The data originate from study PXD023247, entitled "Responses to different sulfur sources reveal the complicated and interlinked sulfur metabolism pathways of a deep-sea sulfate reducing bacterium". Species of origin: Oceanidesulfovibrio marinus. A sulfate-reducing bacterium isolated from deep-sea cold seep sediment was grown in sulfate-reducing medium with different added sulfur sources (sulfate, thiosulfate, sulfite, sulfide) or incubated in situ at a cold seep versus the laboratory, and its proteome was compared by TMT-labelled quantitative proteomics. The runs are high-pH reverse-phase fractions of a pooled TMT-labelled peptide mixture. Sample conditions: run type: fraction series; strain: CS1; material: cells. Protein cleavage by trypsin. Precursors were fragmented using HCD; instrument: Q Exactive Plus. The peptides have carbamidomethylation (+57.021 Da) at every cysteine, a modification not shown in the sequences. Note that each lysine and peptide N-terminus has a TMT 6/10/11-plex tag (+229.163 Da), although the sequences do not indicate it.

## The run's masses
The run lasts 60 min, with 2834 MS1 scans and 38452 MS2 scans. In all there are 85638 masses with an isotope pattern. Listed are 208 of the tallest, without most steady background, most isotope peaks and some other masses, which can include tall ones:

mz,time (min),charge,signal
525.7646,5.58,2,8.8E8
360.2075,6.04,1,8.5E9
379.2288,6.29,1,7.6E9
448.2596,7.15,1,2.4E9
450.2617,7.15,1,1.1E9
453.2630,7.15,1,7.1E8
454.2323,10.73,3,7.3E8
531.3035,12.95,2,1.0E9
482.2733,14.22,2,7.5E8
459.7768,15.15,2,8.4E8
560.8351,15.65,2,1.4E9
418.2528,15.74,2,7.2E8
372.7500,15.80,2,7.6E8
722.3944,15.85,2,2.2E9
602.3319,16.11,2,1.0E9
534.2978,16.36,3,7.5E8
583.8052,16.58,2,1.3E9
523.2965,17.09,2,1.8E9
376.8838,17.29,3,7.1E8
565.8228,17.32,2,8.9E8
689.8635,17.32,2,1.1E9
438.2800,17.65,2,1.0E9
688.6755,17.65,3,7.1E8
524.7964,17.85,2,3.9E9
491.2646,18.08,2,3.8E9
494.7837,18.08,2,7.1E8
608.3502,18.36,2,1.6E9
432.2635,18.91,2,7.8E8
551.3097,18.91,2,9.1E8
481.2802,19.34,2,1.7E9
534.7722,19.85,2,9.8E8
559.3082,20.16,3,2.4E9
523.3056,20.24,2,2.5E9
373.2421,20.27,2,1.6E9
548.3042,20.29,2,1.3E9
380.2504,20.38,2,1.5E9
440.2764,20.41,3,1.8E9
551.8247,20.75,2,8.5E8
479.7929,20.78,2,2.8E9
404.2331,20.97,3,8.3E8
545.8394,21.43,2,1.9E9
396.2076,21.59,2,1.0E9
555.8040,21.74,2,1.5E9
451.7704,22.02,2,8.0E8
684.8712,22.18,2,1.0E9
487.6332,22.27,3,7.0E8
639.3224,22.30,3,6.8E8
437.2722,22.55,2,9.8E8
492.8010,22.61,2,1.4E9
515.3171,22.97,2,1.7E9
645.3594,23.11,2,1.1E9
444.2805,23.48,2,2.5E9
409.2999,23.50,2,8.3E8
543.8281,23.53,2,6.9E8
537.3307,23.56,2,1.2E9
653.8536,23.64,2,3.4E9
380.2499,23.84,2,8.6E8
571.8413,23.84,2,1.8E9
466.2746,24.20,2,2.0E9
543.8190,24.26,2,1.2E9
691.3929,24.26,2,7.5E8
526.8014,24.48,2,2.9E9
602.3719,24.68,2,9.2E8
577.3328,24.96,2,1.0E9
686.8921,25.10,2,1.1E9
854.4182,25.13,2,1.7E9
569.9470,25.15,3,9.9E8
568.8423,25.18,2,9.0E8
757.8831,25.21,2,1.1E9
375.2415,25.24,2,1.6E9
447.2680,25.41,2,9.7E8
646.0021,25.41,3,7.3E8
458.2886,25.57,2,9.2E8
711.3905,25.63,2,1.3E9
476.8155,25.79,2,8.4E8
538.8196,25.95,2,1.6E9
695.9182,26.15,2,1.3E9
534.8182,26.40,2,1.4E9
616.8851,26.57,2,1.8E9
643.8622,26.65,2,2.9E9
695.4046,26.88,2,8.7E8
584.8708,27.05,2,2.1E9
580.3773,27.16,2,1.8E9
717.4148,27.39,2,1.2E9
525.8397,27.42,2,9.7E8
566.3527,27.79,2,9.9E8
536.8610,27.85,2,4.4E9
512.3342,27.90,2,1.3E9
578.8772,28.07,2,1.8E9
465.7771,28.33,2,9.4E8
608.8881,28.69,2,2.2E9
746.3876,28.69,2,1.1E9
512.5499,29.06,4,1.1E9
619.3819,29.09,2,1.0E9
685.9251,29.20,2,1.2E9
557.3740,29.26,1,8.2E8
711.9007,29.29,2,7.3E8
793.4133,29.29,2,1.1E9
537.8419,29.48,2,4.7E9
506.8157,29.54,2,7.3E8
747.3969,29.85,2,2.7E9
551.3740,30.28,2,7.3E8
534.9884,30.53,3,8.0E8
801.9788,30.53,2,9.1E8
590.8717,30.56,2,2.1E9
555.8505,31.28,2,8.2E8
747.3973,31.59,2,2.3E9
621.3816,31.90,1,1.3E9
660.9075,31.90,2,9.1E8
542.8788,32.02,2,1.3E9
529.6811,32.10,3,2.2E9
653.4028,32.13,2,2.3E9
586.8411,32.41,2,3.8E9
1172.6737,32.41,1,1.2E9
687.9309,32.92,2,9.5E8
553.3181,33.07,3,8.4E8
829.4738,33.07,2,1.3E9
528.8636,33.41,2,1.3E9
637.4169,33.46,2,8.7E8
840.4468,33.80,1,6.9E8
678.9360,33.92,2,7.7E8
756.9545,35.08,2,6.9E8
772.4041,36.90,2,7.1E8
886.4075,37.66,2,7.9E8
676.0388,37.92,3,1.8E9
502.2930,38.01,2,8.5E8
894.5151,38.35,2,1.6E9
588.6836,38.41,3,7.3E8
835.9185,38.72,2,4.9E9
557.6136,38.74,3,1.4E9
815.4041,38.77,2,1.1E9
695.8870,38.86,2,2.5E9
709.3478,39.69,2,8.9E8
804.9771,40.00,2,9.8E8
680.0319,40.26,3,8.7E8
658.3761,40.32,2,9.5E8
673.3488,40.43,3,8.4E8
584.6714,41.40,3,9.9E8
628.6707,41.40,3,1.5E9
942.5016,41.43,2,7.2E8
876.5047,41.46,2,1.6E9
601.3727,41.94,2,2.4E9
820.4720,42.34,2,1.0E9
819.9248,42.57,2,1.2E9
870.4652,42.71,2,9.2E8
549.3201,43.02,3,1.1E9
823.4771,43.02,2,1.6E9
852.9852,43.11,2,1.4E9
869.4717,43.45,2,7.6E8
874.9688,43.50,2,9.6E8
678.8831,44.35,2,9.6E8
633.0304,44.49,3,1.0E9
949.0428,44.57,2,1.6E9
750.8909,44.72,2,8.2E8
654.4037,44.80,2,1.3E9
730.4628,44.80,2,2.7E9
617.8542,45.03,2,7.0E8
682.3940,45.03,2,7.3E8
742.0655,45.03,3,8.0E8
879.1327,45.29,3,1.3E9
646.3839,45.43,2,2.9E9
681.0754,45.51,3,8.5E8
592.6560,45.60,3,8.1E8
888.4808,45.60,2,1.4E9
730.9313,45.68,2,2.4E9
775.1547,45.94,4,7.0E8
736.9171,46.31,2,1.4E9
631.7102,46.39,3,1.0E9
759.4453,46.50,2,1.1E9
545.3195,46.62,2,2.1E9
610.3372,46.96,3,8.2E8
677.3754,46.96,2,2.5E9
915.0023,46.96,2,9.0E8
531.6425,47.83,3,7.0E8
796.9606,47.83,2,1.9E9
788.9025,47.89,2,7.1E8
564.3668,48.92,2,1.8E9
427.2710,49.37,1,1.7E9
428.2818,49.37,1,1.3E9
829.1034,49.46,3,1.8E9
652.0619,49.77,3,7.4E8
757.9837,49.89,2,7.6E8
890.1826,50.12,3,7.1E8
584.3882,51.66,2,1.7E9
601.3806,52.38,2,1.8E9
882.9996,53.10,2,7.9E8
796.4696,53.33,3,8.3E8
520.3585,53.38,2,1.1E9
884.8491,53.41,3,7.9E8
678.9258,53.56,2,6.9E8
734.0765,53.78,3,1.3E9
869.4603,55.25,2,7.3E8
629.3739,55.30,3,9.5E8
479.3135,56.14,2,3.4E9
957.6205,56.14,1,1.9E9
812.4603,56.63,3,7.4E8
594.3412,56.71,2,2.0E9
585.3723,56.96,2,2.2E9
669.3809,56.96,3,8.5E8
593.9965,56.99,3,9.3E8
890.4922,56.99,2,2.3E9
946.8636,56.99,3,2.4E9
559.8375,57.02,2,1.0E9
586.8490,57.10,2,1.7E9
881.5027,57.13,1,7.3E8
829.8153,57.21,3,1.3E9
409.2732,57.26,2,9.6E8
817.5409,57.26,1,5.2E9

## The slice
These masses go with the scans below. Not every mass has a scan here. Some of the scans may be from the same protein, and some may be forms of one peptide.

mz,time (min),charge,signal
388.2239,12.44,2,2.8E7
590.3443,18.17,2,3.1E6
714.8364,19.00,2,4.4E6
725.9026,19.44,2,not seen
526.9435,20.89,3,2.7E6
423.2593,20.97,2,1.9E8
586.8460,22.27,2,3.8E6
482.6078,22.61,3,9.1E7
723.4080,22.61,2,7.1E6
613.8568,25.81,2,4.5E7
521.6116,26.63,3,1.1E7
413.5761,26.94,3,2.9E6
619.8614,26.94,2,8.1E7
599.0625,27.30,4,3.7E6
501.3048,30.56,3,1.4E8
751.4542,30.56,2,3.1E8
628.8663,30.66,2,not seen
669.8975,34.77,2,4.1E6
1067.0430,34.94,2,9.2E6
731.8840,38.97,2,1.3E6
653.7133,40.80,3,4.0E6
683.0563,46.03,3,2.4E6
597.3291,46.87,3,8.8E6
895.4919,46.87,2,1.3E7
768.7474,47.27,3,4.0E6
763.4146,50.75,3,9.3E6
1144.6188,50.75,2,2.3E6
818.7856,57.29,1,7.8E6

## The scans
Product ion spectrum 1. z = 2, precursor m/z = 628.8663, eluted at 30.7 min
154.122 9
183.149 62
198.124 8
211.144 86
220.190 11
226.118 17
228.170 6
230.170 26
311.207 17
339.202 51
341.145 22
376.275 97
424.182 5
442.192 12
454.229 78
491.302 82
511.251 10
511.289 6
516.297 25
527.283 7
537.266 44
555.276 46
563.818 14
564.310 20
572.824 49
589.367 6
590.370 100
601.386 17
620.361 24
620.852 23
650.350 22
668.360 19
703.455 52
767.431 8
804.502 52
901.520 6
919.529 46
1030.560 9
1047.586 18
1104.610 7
Candidate: no peptide assigned

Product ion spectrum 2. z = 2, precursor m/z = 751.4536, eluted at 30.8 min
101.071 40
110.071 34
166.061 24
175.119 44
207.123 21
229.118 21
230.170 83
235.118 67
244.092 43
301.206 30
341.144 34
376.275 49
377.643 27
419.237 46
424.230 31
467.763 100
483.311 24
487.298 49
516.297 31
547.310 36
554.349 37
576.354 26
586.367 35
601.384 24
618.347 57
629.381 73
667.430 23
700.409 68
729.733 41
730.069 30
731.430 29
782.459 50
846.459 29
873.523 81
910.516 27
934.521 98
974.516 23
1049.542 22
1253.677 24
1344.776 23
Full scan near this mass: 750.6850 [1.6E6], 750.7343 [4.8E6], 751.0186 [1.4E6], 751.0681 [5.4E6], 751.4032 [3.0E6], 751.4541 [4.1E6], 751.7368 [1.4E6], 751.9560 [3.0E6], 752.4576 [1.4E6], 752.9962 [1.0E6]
Candidate: ASAGLPTVAEK (near certain)
Labelled peaks: 230.170 is whole tag | 301.206 is b1 | 376.275 is y1 | 516.297 is b4 | 576.354 is y3 | 601.384 is a5 | 629.381 is b5 | 873.523 is y6
Further peaks fit a co-eluting peptide: M[+15.9949]AVALDQVQDPHNVGALAR, charge 3, m/z 750.74; its peaks: 175.119 is y1 | 487.298 is y5 | 547.310 is b3 | 586.367 is y6 | 618.347 is b4 | 700.409 is y7 | 731.430 is b5 | 846.459 is b6 | 934.521 is y9 | 974.516 is b7 | 1049.542 is y10

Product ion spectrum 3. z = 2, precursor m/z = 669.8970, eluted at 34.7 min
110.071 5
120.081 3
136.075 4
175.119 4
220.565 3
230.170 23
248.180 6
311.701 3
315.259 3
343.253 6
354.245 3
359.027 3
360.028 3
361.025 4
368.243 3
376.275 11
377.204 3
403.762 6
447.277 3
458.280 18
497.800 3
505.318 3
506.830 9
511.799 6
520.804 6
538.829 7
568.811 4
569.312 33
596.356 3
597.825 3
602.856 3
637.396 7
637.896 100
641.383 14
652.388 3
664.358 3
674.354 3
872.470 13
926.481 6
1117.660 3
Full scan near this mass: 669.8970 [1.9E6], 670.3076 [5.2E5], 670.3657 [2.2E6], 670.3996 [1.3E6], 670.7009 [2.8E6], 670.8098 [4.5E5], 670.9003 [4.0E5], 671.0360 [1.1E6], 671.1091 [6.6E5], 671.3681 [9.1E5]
Candidate: unknown

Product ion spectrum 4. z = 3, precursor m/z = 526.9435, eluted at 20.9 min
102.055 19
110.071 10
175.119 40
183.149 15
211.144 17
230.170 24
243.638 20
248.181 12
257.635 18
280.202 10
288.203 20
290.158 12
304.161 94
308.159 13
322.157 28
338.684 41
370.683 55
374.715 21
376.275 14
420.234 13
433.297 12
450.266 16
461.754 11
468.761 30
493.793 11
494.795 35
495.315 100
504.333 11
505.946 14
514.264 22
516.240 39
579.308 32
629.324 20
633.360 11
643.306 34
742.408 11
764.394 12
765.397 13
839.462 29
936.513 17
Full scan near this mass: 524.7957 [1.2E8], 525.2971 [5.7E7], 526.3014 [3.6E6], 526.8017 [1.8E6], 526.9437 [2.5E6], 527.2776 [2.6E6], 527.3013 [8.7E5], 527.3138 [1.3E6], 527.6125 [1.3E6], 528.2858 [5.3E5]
Candidate: M[+15.9949]HEPPIIPDER (near certain)
Labelled peaks: 102.055 is imm E | 110.071 is imm H | 175.119 is y1 | 183.149 is int PI-CO | 211.144 is int PI | 230.170 is whole tag | 257.635 is b2²⁺ | 304.161 is y2 | 322.157 is b3²⁺ | 370.683 is b4²⁺ | 420.234 is y7²⁺ | 450.266 is b2-CH4SO | 468.761 is y8²⁺ | 514.264 is b2 | 516.240 is y4 | 579.308 is b3-CH4SO | 629.324 is y5 | 633.360 is int PPIIPD | 643.306 is b3 | 742.408 is y6 | 839.462 is y7 | 936.513 is y8

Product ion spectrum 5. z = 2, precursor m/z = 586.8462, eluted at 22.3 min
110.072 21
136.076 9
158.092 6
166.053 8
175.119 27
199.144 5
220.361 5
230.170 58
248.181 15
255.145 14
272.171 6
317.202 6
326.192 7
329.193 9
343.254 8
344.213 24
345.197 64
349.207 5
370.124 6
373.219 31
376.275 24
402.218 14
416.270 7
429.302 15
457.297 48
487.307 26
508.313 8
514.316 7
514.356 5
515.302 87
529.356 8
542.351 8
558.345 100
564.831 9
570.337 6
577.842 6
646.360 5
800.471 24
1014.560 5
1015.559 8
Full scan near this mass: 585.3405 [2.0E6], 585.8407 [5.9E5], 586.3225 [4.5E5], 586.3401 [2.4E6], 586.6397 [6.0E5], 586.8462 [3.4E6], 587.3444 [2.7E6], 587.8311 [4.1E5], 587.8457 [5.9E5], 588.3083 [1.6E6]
Candidate: SVIVGN[+0.9840]TPR (near certain)
Labelled peaks: 158.092 is y1-NH3 | 175.119 is y1 | 230.170 is whole tag | 255.145 is y2-NH3 | 272.171 is y2 | 317.202 is b1 | 373.219 is y3 | 416.270 is b2 | 529.356 is b3 | 577.842 is precursor-H2O²⁺ | 800.471 is b6

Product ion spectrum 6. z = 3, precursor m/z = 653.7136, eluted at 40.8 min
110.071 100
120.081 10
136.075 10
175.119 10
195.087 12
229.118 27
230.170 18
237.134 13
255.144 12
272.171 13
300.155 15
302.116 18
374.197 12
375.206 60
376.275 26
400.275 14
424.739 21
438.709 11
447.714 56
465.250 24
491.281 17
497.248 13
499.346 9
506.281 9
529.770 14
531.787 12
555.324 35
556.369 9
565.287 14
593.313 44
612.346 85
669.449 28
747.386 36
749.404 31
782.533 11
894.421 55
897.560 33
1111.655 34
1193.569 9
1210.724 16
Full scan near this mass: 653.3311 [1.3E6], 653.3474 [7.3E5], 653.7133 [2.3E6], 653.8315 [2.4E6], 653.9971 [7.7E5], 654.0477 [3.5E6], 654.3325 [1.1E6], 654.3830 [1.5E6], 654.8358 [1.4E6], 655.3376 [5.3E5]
Candidate: AVGVILSGTGTDGTRGIR (likely)
Labelled peaks: 175.119 is y1 | 230.170 is whole tag | 400.275 is b2 | 556.369 is b4 | 669.449 is b5 | 782.533 is b6

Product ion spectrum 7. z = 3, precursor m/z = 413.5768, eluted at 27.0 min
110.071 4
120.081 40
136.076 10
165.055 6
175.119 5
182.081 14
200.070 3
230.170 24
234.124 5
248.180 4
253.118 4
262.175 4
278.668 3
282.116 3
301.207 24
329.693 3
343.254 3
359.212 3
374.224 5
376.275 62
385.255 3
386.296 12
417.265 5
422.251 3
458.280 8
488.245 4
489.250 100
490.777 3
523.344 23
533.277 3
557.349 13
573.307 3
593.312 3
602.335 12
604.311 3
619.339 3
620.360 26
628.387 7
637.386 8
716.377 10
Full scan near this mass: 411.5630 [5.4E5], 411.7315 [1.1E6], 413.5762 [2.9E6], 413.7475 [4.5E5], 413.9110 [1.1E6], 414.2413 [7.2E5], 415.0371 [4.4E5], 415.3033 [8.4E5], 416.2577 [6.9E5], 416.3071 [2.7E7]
Candidate: GSDINFK (near certain)
Labelled peaks: 120.081 is imm F | 230.170 is whole tag | 262.175 is y2²⁺ | 374.224 is b2 | 376.275 is y1 | 489.250 is b3 | 523.344 is y2 | 602.335 is b4 | 620.360 is y3-NH3 | 637.386 is y3 | 716.377 is b5

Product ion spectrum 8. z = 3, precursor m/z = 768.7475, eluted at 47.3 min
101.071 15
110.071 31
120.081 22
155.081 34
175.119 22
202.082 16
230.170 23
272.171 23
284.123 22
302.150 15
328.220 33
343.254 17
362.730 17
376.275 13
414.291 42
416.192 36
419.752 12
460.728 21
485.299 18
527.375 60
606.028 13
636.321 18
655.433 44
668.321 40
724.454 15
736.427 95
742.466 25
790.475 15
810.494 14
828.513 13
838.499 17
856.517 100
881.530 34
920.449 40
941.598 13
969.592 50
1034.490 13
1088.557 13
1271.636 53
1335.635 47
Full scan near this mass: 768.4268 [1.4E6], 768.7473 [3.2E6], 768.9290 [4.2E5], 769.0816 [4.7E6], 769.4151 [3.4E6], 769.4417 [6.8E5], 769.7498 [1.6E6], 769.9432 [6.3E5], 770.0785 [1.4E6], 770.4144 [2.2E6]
Candidate: IALQSNIPGFNPEM[+15.9949]STALR (near certain)
Labelled peaks: 101.071 is imm Q | 120.081 is imm F | 155.081 is int PG | 175.119 is y1 | 202.082 is int SN | 230.170 is whole tag | 302.150 is int PGF | 343.254 is b1 | 414.291 is b2 | 416.192 is int PGFN | 460.728 is y8²⁺ | 527.375 is b3 | 636.321 is y12-CH4SO²⁺ | 655.433 is b4 | 668.321 is y12²⁺ | 724.454 is b5-H2O | 742.466 is b5 | 838.499 is b6-H2O | 920.449 is y8 | 941.598 is a7 | 969.592 is b7 | 1034.490 is y9 | 1271.636 is y12-CH4SO | 1335.635 is y12

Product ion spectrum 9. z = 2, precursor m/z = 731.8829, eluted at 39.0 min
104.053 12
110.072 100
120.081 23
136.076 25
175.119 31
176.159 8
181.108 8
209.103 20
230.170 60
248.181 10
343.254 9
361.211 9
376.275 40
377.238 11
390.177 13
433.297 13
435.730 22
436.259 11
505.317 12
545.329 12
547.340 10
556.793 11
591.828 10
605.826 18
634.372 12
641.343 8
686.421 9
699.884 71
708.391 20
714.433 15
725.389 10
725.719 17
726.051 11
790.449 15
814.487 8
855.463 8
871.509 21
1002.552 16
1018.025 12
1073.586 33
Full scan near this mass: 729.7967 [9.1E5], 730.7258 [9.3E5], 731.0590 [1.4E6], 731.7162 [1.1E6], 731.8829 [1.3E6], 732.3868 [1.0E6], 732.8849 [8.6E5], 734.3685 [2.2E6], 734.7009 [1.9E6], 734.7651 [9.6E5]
Candidate: LETVAAGMAHAY (near certain)
Labelled peaks: 104.053 is imm M | 110.072 is imm H | 136.076 is imm Y | 230.170 is whole tag | 343.254 is b1 | 390.177 is y3 | 605.826 is b10²⁺ | 641.343 is b11²⁺ | 814.487 is b6 | 871.509 is b7 | 1002.552 is b8 | 1073.586 is b9

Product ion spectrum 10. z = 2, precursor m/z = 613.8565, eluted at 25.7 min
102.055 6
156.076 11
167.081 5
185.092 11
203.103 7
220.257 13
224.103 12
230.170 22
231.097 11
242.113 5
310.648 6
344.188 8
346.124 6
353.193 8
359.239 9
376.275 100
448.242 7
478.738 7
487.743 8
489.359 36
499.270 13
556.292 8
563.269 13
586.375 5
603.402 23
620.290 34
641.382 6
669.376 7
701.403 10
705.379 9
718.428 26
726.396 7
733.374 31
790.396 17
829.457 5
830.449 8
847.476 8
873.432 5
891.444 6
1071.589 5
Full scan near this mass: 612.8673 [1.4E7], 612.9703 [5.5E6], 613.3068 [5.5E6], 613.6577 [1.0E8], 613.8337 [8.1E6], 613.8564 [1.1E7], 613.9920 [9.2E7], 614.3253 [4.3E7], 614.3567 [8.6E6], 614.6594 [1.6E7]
Candidate: NIAGPADLAR (toss-up)
Labelled peaks: 230.170 is whole tag | 359.239 is y3

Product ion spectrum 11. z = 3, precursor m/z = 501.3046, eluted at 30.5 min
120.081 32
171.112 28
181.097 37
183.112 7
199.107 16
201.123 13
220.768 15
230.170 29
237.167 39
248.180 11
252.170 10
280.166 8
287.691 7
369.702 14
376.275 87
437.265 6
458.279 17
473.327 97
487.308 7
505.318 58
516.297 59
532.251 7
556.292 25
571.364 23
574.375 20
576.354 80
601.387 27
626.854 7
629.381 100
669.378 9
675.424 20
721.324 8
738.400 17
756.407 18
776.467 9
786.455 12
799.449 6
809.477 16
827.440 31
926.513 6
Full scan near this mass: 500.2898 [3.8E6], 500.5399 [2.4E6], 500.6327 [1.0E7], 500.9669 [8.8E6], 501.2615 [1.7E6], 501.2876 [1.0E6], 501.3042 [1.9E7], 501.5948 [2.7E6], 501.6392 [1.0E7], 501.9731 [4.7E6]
The same neutral mass as scan 2, at another charge and at about the same time. Recurring here: scan 2's b4, b5, y1 and y3.
Candidate: ASAGLPTVAEK (near certain)
Labelled peaks: 171.112 is int GL | 181.097 is int PT-H2O | 183.112 is int TV-H2O | 199.107 is int PT | 201.123 is int TV | 230.170 is whole tag | 280.166 is y3-NH3²⁺ | 376.275 is y1 | 437.265 is y6²⁺ | 487.308 is y2-H2O | 505.318 is y2 | 516.297 is b4 | 576.354 is y3 | 601.387 is a5 | 629.381 is b5 | 675.424 is y4 | 776.467 is y5 | 809.477 is b7-H2O

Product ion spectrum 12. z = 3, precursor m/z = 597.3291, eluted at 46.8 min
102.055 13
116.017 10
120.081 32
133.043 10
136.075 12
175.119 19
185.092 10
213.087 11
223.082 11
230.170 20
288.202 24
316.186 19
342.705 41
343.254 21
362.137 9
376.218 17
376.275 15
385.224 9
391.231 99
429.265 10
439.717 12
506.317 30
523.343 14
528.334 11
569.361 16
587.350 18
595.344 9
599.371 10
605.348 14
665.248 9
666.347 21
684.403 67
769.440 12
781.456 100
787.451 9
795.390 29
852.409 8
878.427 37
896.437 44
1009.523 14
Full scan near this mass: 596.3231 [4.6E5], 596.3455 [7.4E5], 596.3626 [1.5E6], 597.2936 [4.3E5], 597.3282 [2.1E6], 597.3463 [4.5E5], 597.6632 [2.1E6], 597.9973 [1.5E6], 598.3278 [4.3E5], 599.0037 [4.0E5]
Candidate: IYCETLPPGLELR (near certain)
Labelled peaks: 102.055 is imm E | 133.043 is imm C(cam) | 136.075 is imm Y | 175.119 is y1 | 230.170 is whole tag | 288.202 is y2 | 342.705 is y6²⁺ | 343.254 is b1 | 391.231 is y7²⁺ | 506.317 is b2 | 587.350 is y5 | 666.347 is b3 | 684.403 is y6 | 781.456 is y7 | 795.390 is b4 | 878.427 is b5-H2O | 896.437 is b5 | 1009.523 is b6

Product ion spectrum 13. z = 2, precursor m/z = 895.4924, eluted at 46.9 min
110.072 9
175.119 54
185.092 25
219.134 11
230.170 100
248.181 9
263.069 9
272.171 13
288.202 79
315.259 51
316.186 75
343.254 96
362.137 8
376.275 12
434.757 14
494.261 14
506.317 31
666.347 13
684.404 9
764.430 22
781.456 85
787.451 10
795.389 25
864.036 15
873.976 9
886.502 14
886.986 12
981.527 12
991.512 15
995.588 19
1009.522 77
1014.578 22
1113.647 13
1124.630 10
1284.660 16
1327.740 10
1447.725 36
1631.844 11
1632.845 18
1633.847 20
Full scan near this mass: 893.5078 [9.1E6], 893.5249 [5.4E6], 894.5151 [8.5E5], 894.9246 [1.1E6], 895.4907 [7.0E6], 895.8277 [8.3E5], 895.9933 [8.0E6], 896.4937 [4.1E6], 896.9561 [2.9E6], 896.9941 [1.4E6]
Same neutral mass as scan 12, in a different charge state and at about the same time. Shared peaks include that scan's b2, b3, b4, b6, y1, y2, y6 and y7.
Candidate: IYCETLPPGLELR (near certain)
Labelled peaks: 175.119 is y1 | 230.170 is whole tag | 288.202 is y2 | 315.259 is a1 | 343.254 is b1 | 494.261 is int PPGLE | 506.317 is b2 | 666.347 is b3 | 684.404 is y6 | 764.430 is y7-NH3 | 781.456 is y7 | 795.389 is b4 | 981.527 is a6 | 991.512 is b6-H2O | 995.588 is y9 | 1009.522 is b6 | 1124.630 is y10 | 1284.660 is y11 | 1447.725 is y12

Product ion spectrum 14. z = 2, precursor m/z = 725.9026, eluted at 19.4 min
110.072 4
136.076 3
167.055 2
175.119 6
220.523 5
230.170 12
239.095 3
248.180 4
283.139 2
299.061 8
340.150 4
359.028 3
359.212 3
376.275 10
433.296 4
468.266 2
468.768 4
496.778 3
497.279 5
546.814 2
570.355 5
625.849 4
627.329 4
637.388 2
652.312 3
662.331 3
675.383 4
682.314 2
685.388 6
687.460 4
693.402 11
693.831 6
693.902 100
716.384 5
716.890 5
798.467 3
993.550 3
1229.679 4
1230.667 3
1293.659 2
Candidate: EGSNM[+15.9949]PTLK (toss-up)
Labelled peaks: 230.170 is whole tag | 359.212 is b1 | 376.275 is y1 | 687.460 is y4 | 693.902 is precursor-CH4SO²⁺ | 716.890 is precursor-H2O²⁺

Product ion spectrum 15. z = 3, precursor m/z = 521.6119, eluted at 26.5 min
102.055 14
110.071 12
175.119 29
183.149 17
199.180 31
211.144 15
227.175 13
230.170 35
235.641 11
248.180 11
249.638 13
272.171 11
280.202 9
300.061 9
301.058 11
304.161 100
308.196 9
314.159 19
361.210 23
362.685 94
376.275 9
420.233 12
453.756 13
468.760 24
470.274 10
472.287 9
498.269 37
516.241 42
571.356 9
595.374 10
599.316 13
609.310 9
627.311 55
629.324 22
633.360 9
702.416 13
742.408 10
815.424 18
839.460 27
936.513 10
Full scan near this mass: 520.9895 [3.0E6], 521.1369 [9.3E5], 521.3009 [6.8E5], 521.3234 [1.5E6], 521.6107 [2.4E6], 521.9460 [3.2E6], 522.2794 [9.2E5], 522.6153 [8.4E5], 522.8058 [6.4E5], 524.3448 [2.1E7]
Compared with scan 4, the neutral mass is about 15.99 Da lighter. Recurring here: that scan's y2, y4, y5, y6, y7, y7²⁺, y8 and y8²⁺. Moved by the same mass, divided by the ion's charge: scan 4's b2 to 498.269, b2²⁺ to 249.638, b3 to 627.311, b3²⁺ to 314.159, b4²⁺ to 362.685.
Candidate: MHEPPIIPDER (near certain)
Labelled peaks: 102.055 is imm E | 110.071 is imm H | 175.119 is y1 | 183.149 is int PI-CO | 199.180 is int II-CO | 211.144 is int PI | 227.175 is int II | 230.170 is whole tag | 249.638 is b2²⁺ | 304.161 is y2 | 308.196 is int PPI | 314.159 is b3²⁺ | 361.210 is b1 | 362.685 is b4²⁺ | 420.233 is y7²⁺ | 468.760 is y8²⁺ | 470.274 is a2 | 498.269 is b2 | 516.241 is y4 | 599.316 is a3 | 627.311 is b3 | 629.324 is y5 | 633.360 is int PPIIPD | 742.408 is y6 | 839.460 is y7 | 936.513 is y8

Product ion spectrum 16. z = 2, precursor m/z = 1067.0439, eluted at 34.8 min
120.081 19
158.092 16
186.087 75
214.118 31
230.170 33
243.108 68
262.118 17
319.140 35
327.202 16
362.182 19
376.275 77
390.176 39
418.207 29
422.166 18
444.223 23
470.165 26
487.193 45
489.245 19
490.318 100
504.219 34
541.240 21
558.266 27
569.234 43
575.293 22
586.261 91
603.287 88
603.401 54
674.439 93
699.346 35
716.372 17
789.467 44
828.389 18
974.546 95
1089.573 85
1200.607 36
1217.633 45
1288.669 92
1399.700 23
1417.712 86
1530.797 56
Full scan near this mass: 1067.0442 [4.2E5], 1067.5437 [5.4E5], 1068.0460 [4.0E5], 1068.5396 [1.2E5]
Candidate: not identified

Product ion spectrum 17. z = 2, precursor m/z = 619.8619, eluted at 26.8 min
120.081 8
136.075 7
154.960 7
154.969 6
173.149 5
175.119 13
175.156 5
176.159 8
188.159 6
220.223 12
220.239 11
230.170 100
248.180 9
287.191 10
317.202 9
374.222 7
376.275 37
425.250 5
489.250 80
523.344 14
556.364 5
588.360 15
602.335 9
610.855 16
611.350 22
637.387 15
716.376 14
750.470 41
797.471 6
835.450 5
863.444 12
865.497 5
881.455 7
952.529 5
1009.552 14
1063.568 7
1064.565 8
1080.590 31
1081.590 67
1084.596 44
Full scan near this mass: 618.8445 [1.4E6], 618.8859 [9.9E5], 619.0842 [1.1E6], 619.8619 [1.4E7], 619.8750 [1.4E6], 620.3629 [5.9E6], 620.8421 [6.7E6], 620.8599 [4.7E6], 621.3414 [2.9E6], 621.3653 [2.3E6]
Same neutral mass as scan 7, at another charge and at about the same time. Recurring here: that scan's b2, b3, b4, b5, y1, y2 and y3.
Candidate: GSDINFK (near certain)
Labelled peaks: 120.081 is imm F | 230.170 is whole tag | 287.191 is b1 | 374.222 is b2 | 376.275 is y1 | 489.250 is b3 | 523.344 is y2 | 602.335 is b4 | 610.855 is precursor-H2O²⁺ | 611.350 is precursor-NH3²⁺ | 637.387 is y3 | 716.376 is b5 | 750.470 is y4 | 835.450 is a6 | 863.444 is b6 | 865.497 is y5 | 952.529 is y6

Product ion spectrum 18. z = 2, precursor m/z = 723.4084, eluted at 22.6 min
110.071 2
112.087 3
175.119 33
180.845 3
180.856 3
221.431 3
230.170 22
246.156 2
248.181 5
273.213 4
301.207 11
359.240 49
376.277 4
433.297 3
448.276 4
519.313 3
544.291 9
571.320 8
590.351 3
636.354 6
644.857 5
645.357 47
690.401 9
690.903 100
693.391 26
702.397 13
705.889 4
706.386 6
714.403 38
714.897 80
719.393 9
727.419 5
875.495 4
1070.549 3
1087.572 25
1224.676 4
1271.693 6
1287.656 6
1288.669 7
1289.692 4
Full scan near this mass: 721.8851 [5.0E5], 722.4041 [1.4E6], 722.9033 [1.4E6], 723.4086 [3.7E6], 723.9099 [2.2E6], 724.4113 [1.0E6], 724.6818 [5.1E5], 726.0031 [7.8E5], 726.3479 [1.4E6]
Candidate: AFAAERPDLAR (near certain)
Labelled peaks: 112.087 is imm R-NH3 | 175.119 is y1 | 230.170 is whole tag | 246.156 is y2 | 273.213 is a1 | 301.207 is b1 | 359.240 is y3 | 448.276 is b2 | 519.313 is b3 | 544.291 is b8²⁺ | 571.320 is y5 | 590.351 is b4 | 636.354 is b10²⁺ | 714.403 is precursor-H2O²⁺ | 714.897 is precursor-NH3²⁺ | 719.393 is b5 | 727.419 is y6 | 875.495 is b6 | 1070.549 is b8-NH3 | 1087.572 is b8 | 1271.693 is b10

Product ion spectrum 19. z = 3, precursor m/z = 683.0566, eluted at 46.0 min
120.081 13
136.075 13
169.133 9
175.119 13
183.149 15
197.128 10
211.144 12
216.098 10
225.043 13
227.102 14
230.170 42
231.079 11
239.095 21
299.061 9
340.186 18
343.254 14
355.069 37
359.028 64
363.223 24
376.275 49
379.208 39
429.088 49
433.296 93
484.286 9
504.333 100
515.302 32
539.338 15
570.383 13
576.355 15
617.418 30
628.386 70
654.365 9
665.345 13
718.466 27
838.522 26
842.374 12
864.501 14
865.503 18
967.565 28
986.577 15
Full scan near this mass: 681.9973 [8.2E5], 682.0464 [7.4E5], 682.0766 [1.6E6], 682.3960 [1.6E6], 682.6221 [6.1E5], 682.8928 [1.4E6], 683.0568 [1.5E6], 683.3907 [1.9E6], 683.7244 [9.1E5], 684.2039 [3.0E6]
Candidate: GLDLPLESQM[+15.9949]TLAGK (near certain)
Labelled peaks: 183.149 is int LP-CO | 211.144 is int LP | 216.098 is int SQ | 230.170 is whole tag | 340.186 is int PLE | 376.275 is y1 | 433.296 is y2 | 504.333 is y3 | 515.302 is b3 | 617.418 is y4 | 628.386 is b4 | 718.466 is y5 | 838.522 is b6 | 865.503 is y6 | 967.565 is b7

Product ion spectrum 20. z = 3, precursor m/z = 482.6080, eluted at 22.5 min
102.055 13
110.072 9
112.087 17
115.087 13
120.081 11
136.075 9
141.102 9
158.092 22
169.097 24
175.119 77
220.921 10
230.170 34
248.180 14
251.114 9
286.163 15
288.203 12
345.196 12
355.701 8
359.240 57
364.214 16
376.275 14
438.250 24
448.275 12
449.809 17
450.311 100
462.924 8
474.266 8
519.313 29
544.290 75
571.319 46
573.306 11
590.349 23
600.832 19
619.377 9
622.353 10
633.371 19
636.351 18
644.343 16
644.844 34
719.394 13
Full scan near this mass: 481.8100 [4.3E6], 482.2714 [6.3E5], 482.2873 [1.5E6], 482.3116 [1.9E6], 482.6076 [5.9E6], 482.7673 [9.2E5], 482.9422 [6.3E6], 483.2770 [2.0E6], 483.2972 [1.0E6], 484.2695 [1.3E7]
The same neutral mass as scan 18, at another charge and at about the same time. Recurring here: scan 18's b3, b4, b5, b8²⁺, b10²⁺, y1, y3 and y5.
Candidate: AFAAERPDLAR (near certain)
Labelled peaks: 102.055 is imm E | 112.087 is imm R-NH3 | 120.081 is imm F | 158.092 is y1-NH3 | 175.119 is y1 | 230.170 is whole tag | 286.163 is y5²⁺ | 355.701 is y6-NH3²⁺ | 359.240 is y3 | 364.214 is y6²⁺ | 438.250 is b6²⁺ | 448.275 is b2 | 474.266 is y4 | 519.313 is b3 | 544.290 is b8²⁺ | 571.319 is y5 | 573.306 is y10²⁺ | 590.349 is b4 | 600.832 is b9²⁺ | 636.351 is b10²⁺ | 719.394 is b5

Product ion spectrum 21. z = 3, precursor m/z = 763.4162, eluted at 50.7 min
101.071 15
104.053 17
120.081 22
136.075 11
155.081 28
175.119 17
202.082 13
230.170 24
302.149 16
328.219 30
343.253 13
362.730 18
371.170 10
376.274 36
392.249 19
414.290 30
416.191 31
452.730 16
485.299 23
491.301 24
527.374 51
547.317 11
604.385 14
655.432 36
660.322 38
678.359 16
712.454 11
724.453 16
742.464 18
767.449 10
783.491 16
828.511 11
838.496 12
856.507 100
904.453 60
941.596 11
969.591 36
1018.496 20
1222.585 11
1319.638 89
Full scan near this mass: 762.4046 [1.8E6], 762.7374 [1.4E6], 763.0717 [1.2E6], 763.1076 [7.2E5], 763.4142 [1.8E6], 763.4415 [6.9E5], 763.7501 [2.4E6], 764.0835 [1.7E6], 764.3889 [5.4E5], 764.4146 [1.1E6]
Against scan 8, this peptide measures about 15.99 Da lighter. The peaks in common include that scan's b1, b2, b3, b4, b5, b7 and y1. Shifted by that mass, divided by the ion's charge: that scan's y8 to 904.453, y8²⁺ to 452.730, y9 to 1018.496, y12 to 1319.638, y12²⁺ to 660.322.
Candidate: IALQSNIPGFNPEMSTALR (near certain)
Labelled peaks: 101.071 is imm Q | 104.053 is imm M | 120.081 is imm F | 155.081 is int PG | 175.119 is y1 | 202.082 is int SN | 230.170 is whole tag | 302.149 is int PGF | 343.253 is b1 | 414.290 is b2 | 416.191 is int PGFN | 452.730 is y8²⁺ | 527.374 is b3 | 547.317 is y5 | 655.432 is b4 | 660.322 is y12²⁺ | 678.359 is y6 | 724.453 is b5-H2O | 742.464 is b5 | 828.511 is a6 | 838.496 is b6-H2O | 856.507 is b6 | 904.453 is y8 | 941.596 is a7 | 969.591 is b7 | 1018.496 is y9 | 1222.585 is y11 | 1319.638 is y12
Further peaks fit a co-eluting peptide: AIVAQAMEMGATDYIDK, charge 3, m/z 762.40; its peaks: 376.274 is y1 | 491.301 is y2 | 604.385 is y3 | 712.454 is b5 | 767.449 is y4 | 783.491 is b6

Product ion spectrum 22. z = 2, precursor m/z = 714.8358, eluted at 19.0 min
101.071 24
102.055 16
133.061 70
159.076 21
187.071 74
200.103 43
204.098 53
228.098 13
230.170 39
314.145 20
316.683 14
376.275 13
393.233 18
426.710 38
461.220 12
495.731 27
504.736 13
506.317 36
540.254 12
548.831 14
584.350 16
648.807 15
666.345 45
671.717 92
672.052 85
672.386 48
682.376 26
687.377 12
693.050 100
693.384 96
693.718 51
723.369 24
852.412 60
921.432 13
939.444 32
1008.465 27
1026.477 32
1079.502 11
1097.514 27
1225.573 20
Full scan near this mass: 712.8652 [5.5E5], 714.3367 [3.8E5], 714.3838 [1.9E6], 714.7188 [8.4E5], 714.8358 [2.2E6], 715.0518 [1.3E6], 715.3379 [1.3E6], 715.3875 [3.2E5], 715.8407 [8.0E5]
Candidate: YICGESSAQAN (near certain)
Labelled peaks: 101.071 is imm Q | 102.055 is imm E | 133.061 is y1 | 187.071 is y2-NH3 | 204.098 is y2 | 230.170 is whole tag | 314.145 is y3-H2O | 393.233 is b1 | 506.317 is b2 | 666.345 is b3 | 723.369 is b4 | 852.412 is b5 | 921.432 is b6-H2O | 939.444 is b6 | 1008.465 is b7-H2O | 1026.477 is b7 | 1079.502 is b8-H2O | 1097.514 is b8 | 1225.573 is b9

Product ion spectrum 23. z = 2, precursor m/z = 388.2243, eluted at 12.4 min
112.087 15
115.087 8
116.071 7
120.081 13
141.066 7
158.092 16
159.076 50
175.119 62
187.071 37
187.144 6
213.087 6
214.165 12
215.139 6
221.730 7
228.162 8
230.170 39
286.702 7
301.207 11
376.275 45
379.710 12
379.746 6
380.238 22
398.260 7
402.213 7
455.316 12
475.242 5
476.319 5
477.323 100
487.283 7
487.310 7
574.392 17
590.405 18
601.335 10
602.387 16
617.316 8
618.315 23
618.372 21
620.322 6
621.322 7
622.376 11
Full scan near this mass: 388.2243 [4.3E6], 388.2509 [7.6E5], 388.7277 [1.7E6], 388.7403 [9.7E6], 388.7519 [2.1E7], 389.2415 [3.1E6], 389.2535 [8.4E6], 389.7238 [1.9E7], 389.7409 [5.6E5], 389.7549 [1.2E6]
Candidate: unidentified

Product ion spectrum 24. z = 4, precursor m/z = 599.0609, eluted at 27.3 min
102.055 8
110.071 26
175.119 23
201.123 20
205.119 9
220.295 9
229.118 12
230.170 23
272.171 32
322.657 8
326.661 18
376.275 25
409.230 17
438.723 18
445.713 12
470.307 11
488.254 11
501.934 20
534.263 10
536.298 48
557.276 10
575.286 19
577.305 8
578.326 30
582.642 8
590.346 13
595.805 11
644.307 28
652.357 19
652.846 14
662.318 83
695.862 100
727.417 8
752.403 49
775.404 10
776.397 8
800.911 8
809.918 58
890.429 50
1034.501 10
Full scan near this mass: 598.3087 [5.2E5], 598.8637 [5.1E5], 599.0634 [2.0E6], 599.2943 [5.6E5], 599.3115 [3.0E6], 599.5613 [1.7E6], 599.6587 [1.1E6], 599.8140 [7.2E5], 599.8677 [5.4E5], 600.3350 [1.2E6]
Candidate: EESSLDLSIRPVGEGGEHPR (near certain)
Labelled peaks: 102.055 is imm E | 110.071 is imm H | 175.119 is y1 | 201.123 is int SL | 205.119 is y3²⁺ | 229.118 is int LD | 230.170 is whole tag | 272.171 is y2 | 326.661 is y6²⁺ | 409.230 is y3 | 470.307 is int LSIR | 488.254 is b2 | 501.934 is y14³⁺ | 557.276 is b3-H2O | 575.286 is b3 | 595.805 is y11²⁺ | 644.307 is b4-H2O | 662.318 is b4 | 695.862 is y13²⁺ | 752.403 is y14²⁺ | 775.404 is b5 | 800.911 is y15-H2O²⁺ | 809.918 is y15²⁺ | 890.429 is b6 | 1034.501 is y10

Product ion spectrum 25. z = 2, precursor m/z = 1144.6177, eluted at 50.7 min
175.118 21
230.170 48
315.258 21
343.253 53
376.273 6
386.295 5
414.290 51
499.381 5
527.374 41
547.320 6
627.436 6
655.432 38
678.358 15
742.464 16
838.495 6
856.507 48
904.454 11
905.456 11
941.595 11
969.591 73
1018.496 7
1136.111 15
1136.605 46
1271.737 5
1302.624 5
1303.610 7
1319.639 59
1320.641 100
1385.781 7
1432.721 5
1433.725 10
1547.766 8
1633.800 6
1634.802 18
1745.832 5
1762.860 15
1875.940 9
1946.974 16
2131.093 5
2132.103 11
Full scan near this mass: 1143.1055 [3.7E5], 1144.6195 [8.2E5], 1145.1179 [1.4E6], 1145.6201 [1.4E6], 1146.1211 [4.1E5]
The same neutral mass as scan 21, at another charge and at about the same time. The peaks in common include that scan's b6, b7, y1, y5, y6, y8, y9 and y12.
Candidate: IALQSNIPGFNPEMSTALR (near certain)
Labelled peaks: 175.118 is y1 | 230.170 is whole tag | 315.258 is a1 | 343.253 is b1 | 386.295 is a2 | 414.290 is b2 | 499.381 is a3 | 527.374 is b3 | 547.320 is y5 | 627.436 is a4 | 655.432 is b4 | 678.358 is y6 | 742.464 is b5 | 838.495 is b6-H2O | 856.507 is b6 | 904.454 is y8 | 905.456 is y8 M+1 | 941.595 is a7 | 969.591 is b7 | 1018.496 is y9 | 1136.111 is precursor-NH3²⁺ | 1319.639 is y12 | 1432.721 is y13 | 1633.800 is y15

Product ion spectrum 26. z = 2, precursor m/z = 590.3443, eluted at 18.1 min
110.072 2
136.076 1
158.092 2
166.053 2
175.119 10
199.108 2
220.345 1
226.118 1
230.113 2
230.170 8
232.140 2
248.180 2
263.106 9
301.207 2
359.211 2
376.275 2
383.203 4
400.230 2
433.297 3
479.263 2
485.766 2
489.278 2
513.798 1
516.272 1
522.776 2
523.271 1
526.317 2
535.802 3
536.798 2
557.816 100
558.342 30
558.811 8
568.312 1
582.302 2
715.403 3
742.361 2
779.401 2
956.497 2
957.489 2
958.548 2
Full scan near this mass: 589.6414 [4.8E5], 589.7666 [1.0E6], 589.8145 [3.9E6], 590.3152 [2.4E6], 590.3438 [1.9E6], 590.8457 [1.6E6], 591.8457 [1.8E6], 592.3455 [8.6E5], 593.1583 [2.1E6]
Candidate: EAGM[+15.9949]LGK (toss-up)
Labelled peaks: 230.170 is whole tag | 359.211 is b1 | 376.275 is y1 | 433.297 is y2 | 558.342 is precursor-CH4SO²⁺

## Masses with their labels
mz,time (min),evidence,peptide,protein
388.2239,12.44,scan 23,unknown,-
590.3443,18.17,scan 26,EAGM[+15.9949]LGK (only a guess),"NADH-quinone oxidoreductase subunit F (A0A6P1ZG62), if the peptide is right"
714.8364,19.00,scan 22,YICGESSAQAN,NADH-quinone oxidoreductase subunit F (A0A6P1ZG62)
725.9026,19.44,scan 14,EGSNM[+15.9949]PTLK (only a guess),"succinate dehydrogenase (A0ABX6NIT3), if the peptide is right"
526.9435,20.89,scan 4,M[+15.9949]HEPPIIPDER,ABC transporter substrate-binding protein (A0ABX6NI63)
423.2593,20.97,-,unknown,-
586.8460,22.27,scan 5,SVIVGN[+0.9840]TPR,cas7e
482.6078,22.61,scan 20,AFAAERPDLAR,ABC transporter substrate-binding protein (A0ABX6NI63)
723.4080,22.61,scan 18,AFAAERPDLAR,ABC transporter substrate-binding protein (A0ABX6NI63)
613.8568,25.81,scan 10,NIAGPADLAR (uncertain),"ABC transporter substrate-binding protein (A0ABX6NI63), if the peptide is right"
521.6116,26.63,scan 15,MHEPPIIPDER,ABC transporter substrate-binding protein (A0ABX6NI63)
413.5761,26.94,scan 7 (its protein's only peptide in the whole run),GSDINFK,Amphi-Trp domain-containing protein (A0A6P1ZEZ3) (rests on one peptide)
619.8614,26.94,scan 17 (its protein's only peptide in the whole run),GSDINFK,Amphi-Trp domain-containing protein (A0A6P1ZEZ3) (rests on one peptide)
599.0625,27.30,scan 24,EESSLDLSIRPVGEGGEHPR,PAS domain S-box protein (A0ABX6ND12)
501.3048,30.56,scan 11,ASAGLPTVAEK,cas7e
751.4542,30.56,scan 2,ASAGLPTVAEK,cas7e
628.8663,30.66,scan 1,unknown,-
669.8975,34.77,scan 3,unknown,-
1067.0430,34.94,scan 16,unknown,-
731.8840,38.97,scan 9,LETVAAGMAHAY,NADH-quinone oxidoreductase subunit F (A0A6P1ZG62)
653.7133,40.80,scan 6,AVGVILSGTGTDGTRGIR (uncertain),"PAS domain S-box protein (A0ABX6ND12), if the peptide is right"
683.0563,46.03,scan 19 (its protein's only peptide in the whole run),GLDLPLESQM[+15.9949]TLAGK,NAD(P)/FAD-dependent oxidoreductase (A0A6P1ZG25) (rests on one peptide)
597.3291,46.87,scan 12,IYCETLPPGLELR,ABC transporter substrate-binding protein (A0ABX6NI63)
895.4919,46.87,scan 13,IYCETLPPGLELR,ABC transporter substrate-binding protein (A0ABX6NI63)
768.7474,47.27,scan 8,IALQSNIPGFNPEM[+15.9949]STALR,succinate dehydrogenase (A0ABX6NIT3)
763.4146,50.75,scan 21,IALQSNIPGFNPEMSTALR,succinate dehydrogenase (A0ABX6NIT3)
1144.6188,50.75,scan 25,IALQSNIPGFNPEMSTALR,succinate dehydrogenase (A0ABX6NIT3)
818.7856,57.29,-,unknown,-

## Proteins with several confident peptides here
- Scans 2, 5 and 11: 2 peptides of Type I-E CRISPR-associated protein Cas7/Cse4/CasC (cas7e, A0ABX6ND85). These scans cover residues 28-36 and 92-102 of its 390 residues.
- Scans 4, 12, 13, 15, 18 and 20: 3 peptides of ABC transporter substrate-binding protein (E8L03_15610, A0ABX6NI63). These scans cover residues 1-11 and 44-67 of its 277 residues. Scan 10 may belong here too.
- Scans 9 and 22: 2 peptides of NADH-quinone oxidoreductase subunit F (DQK91_11055, A0A6P1ZG62). These scans cover residues 170-180 and 376-387 of its 439 residues. Scan 26 may belong here too.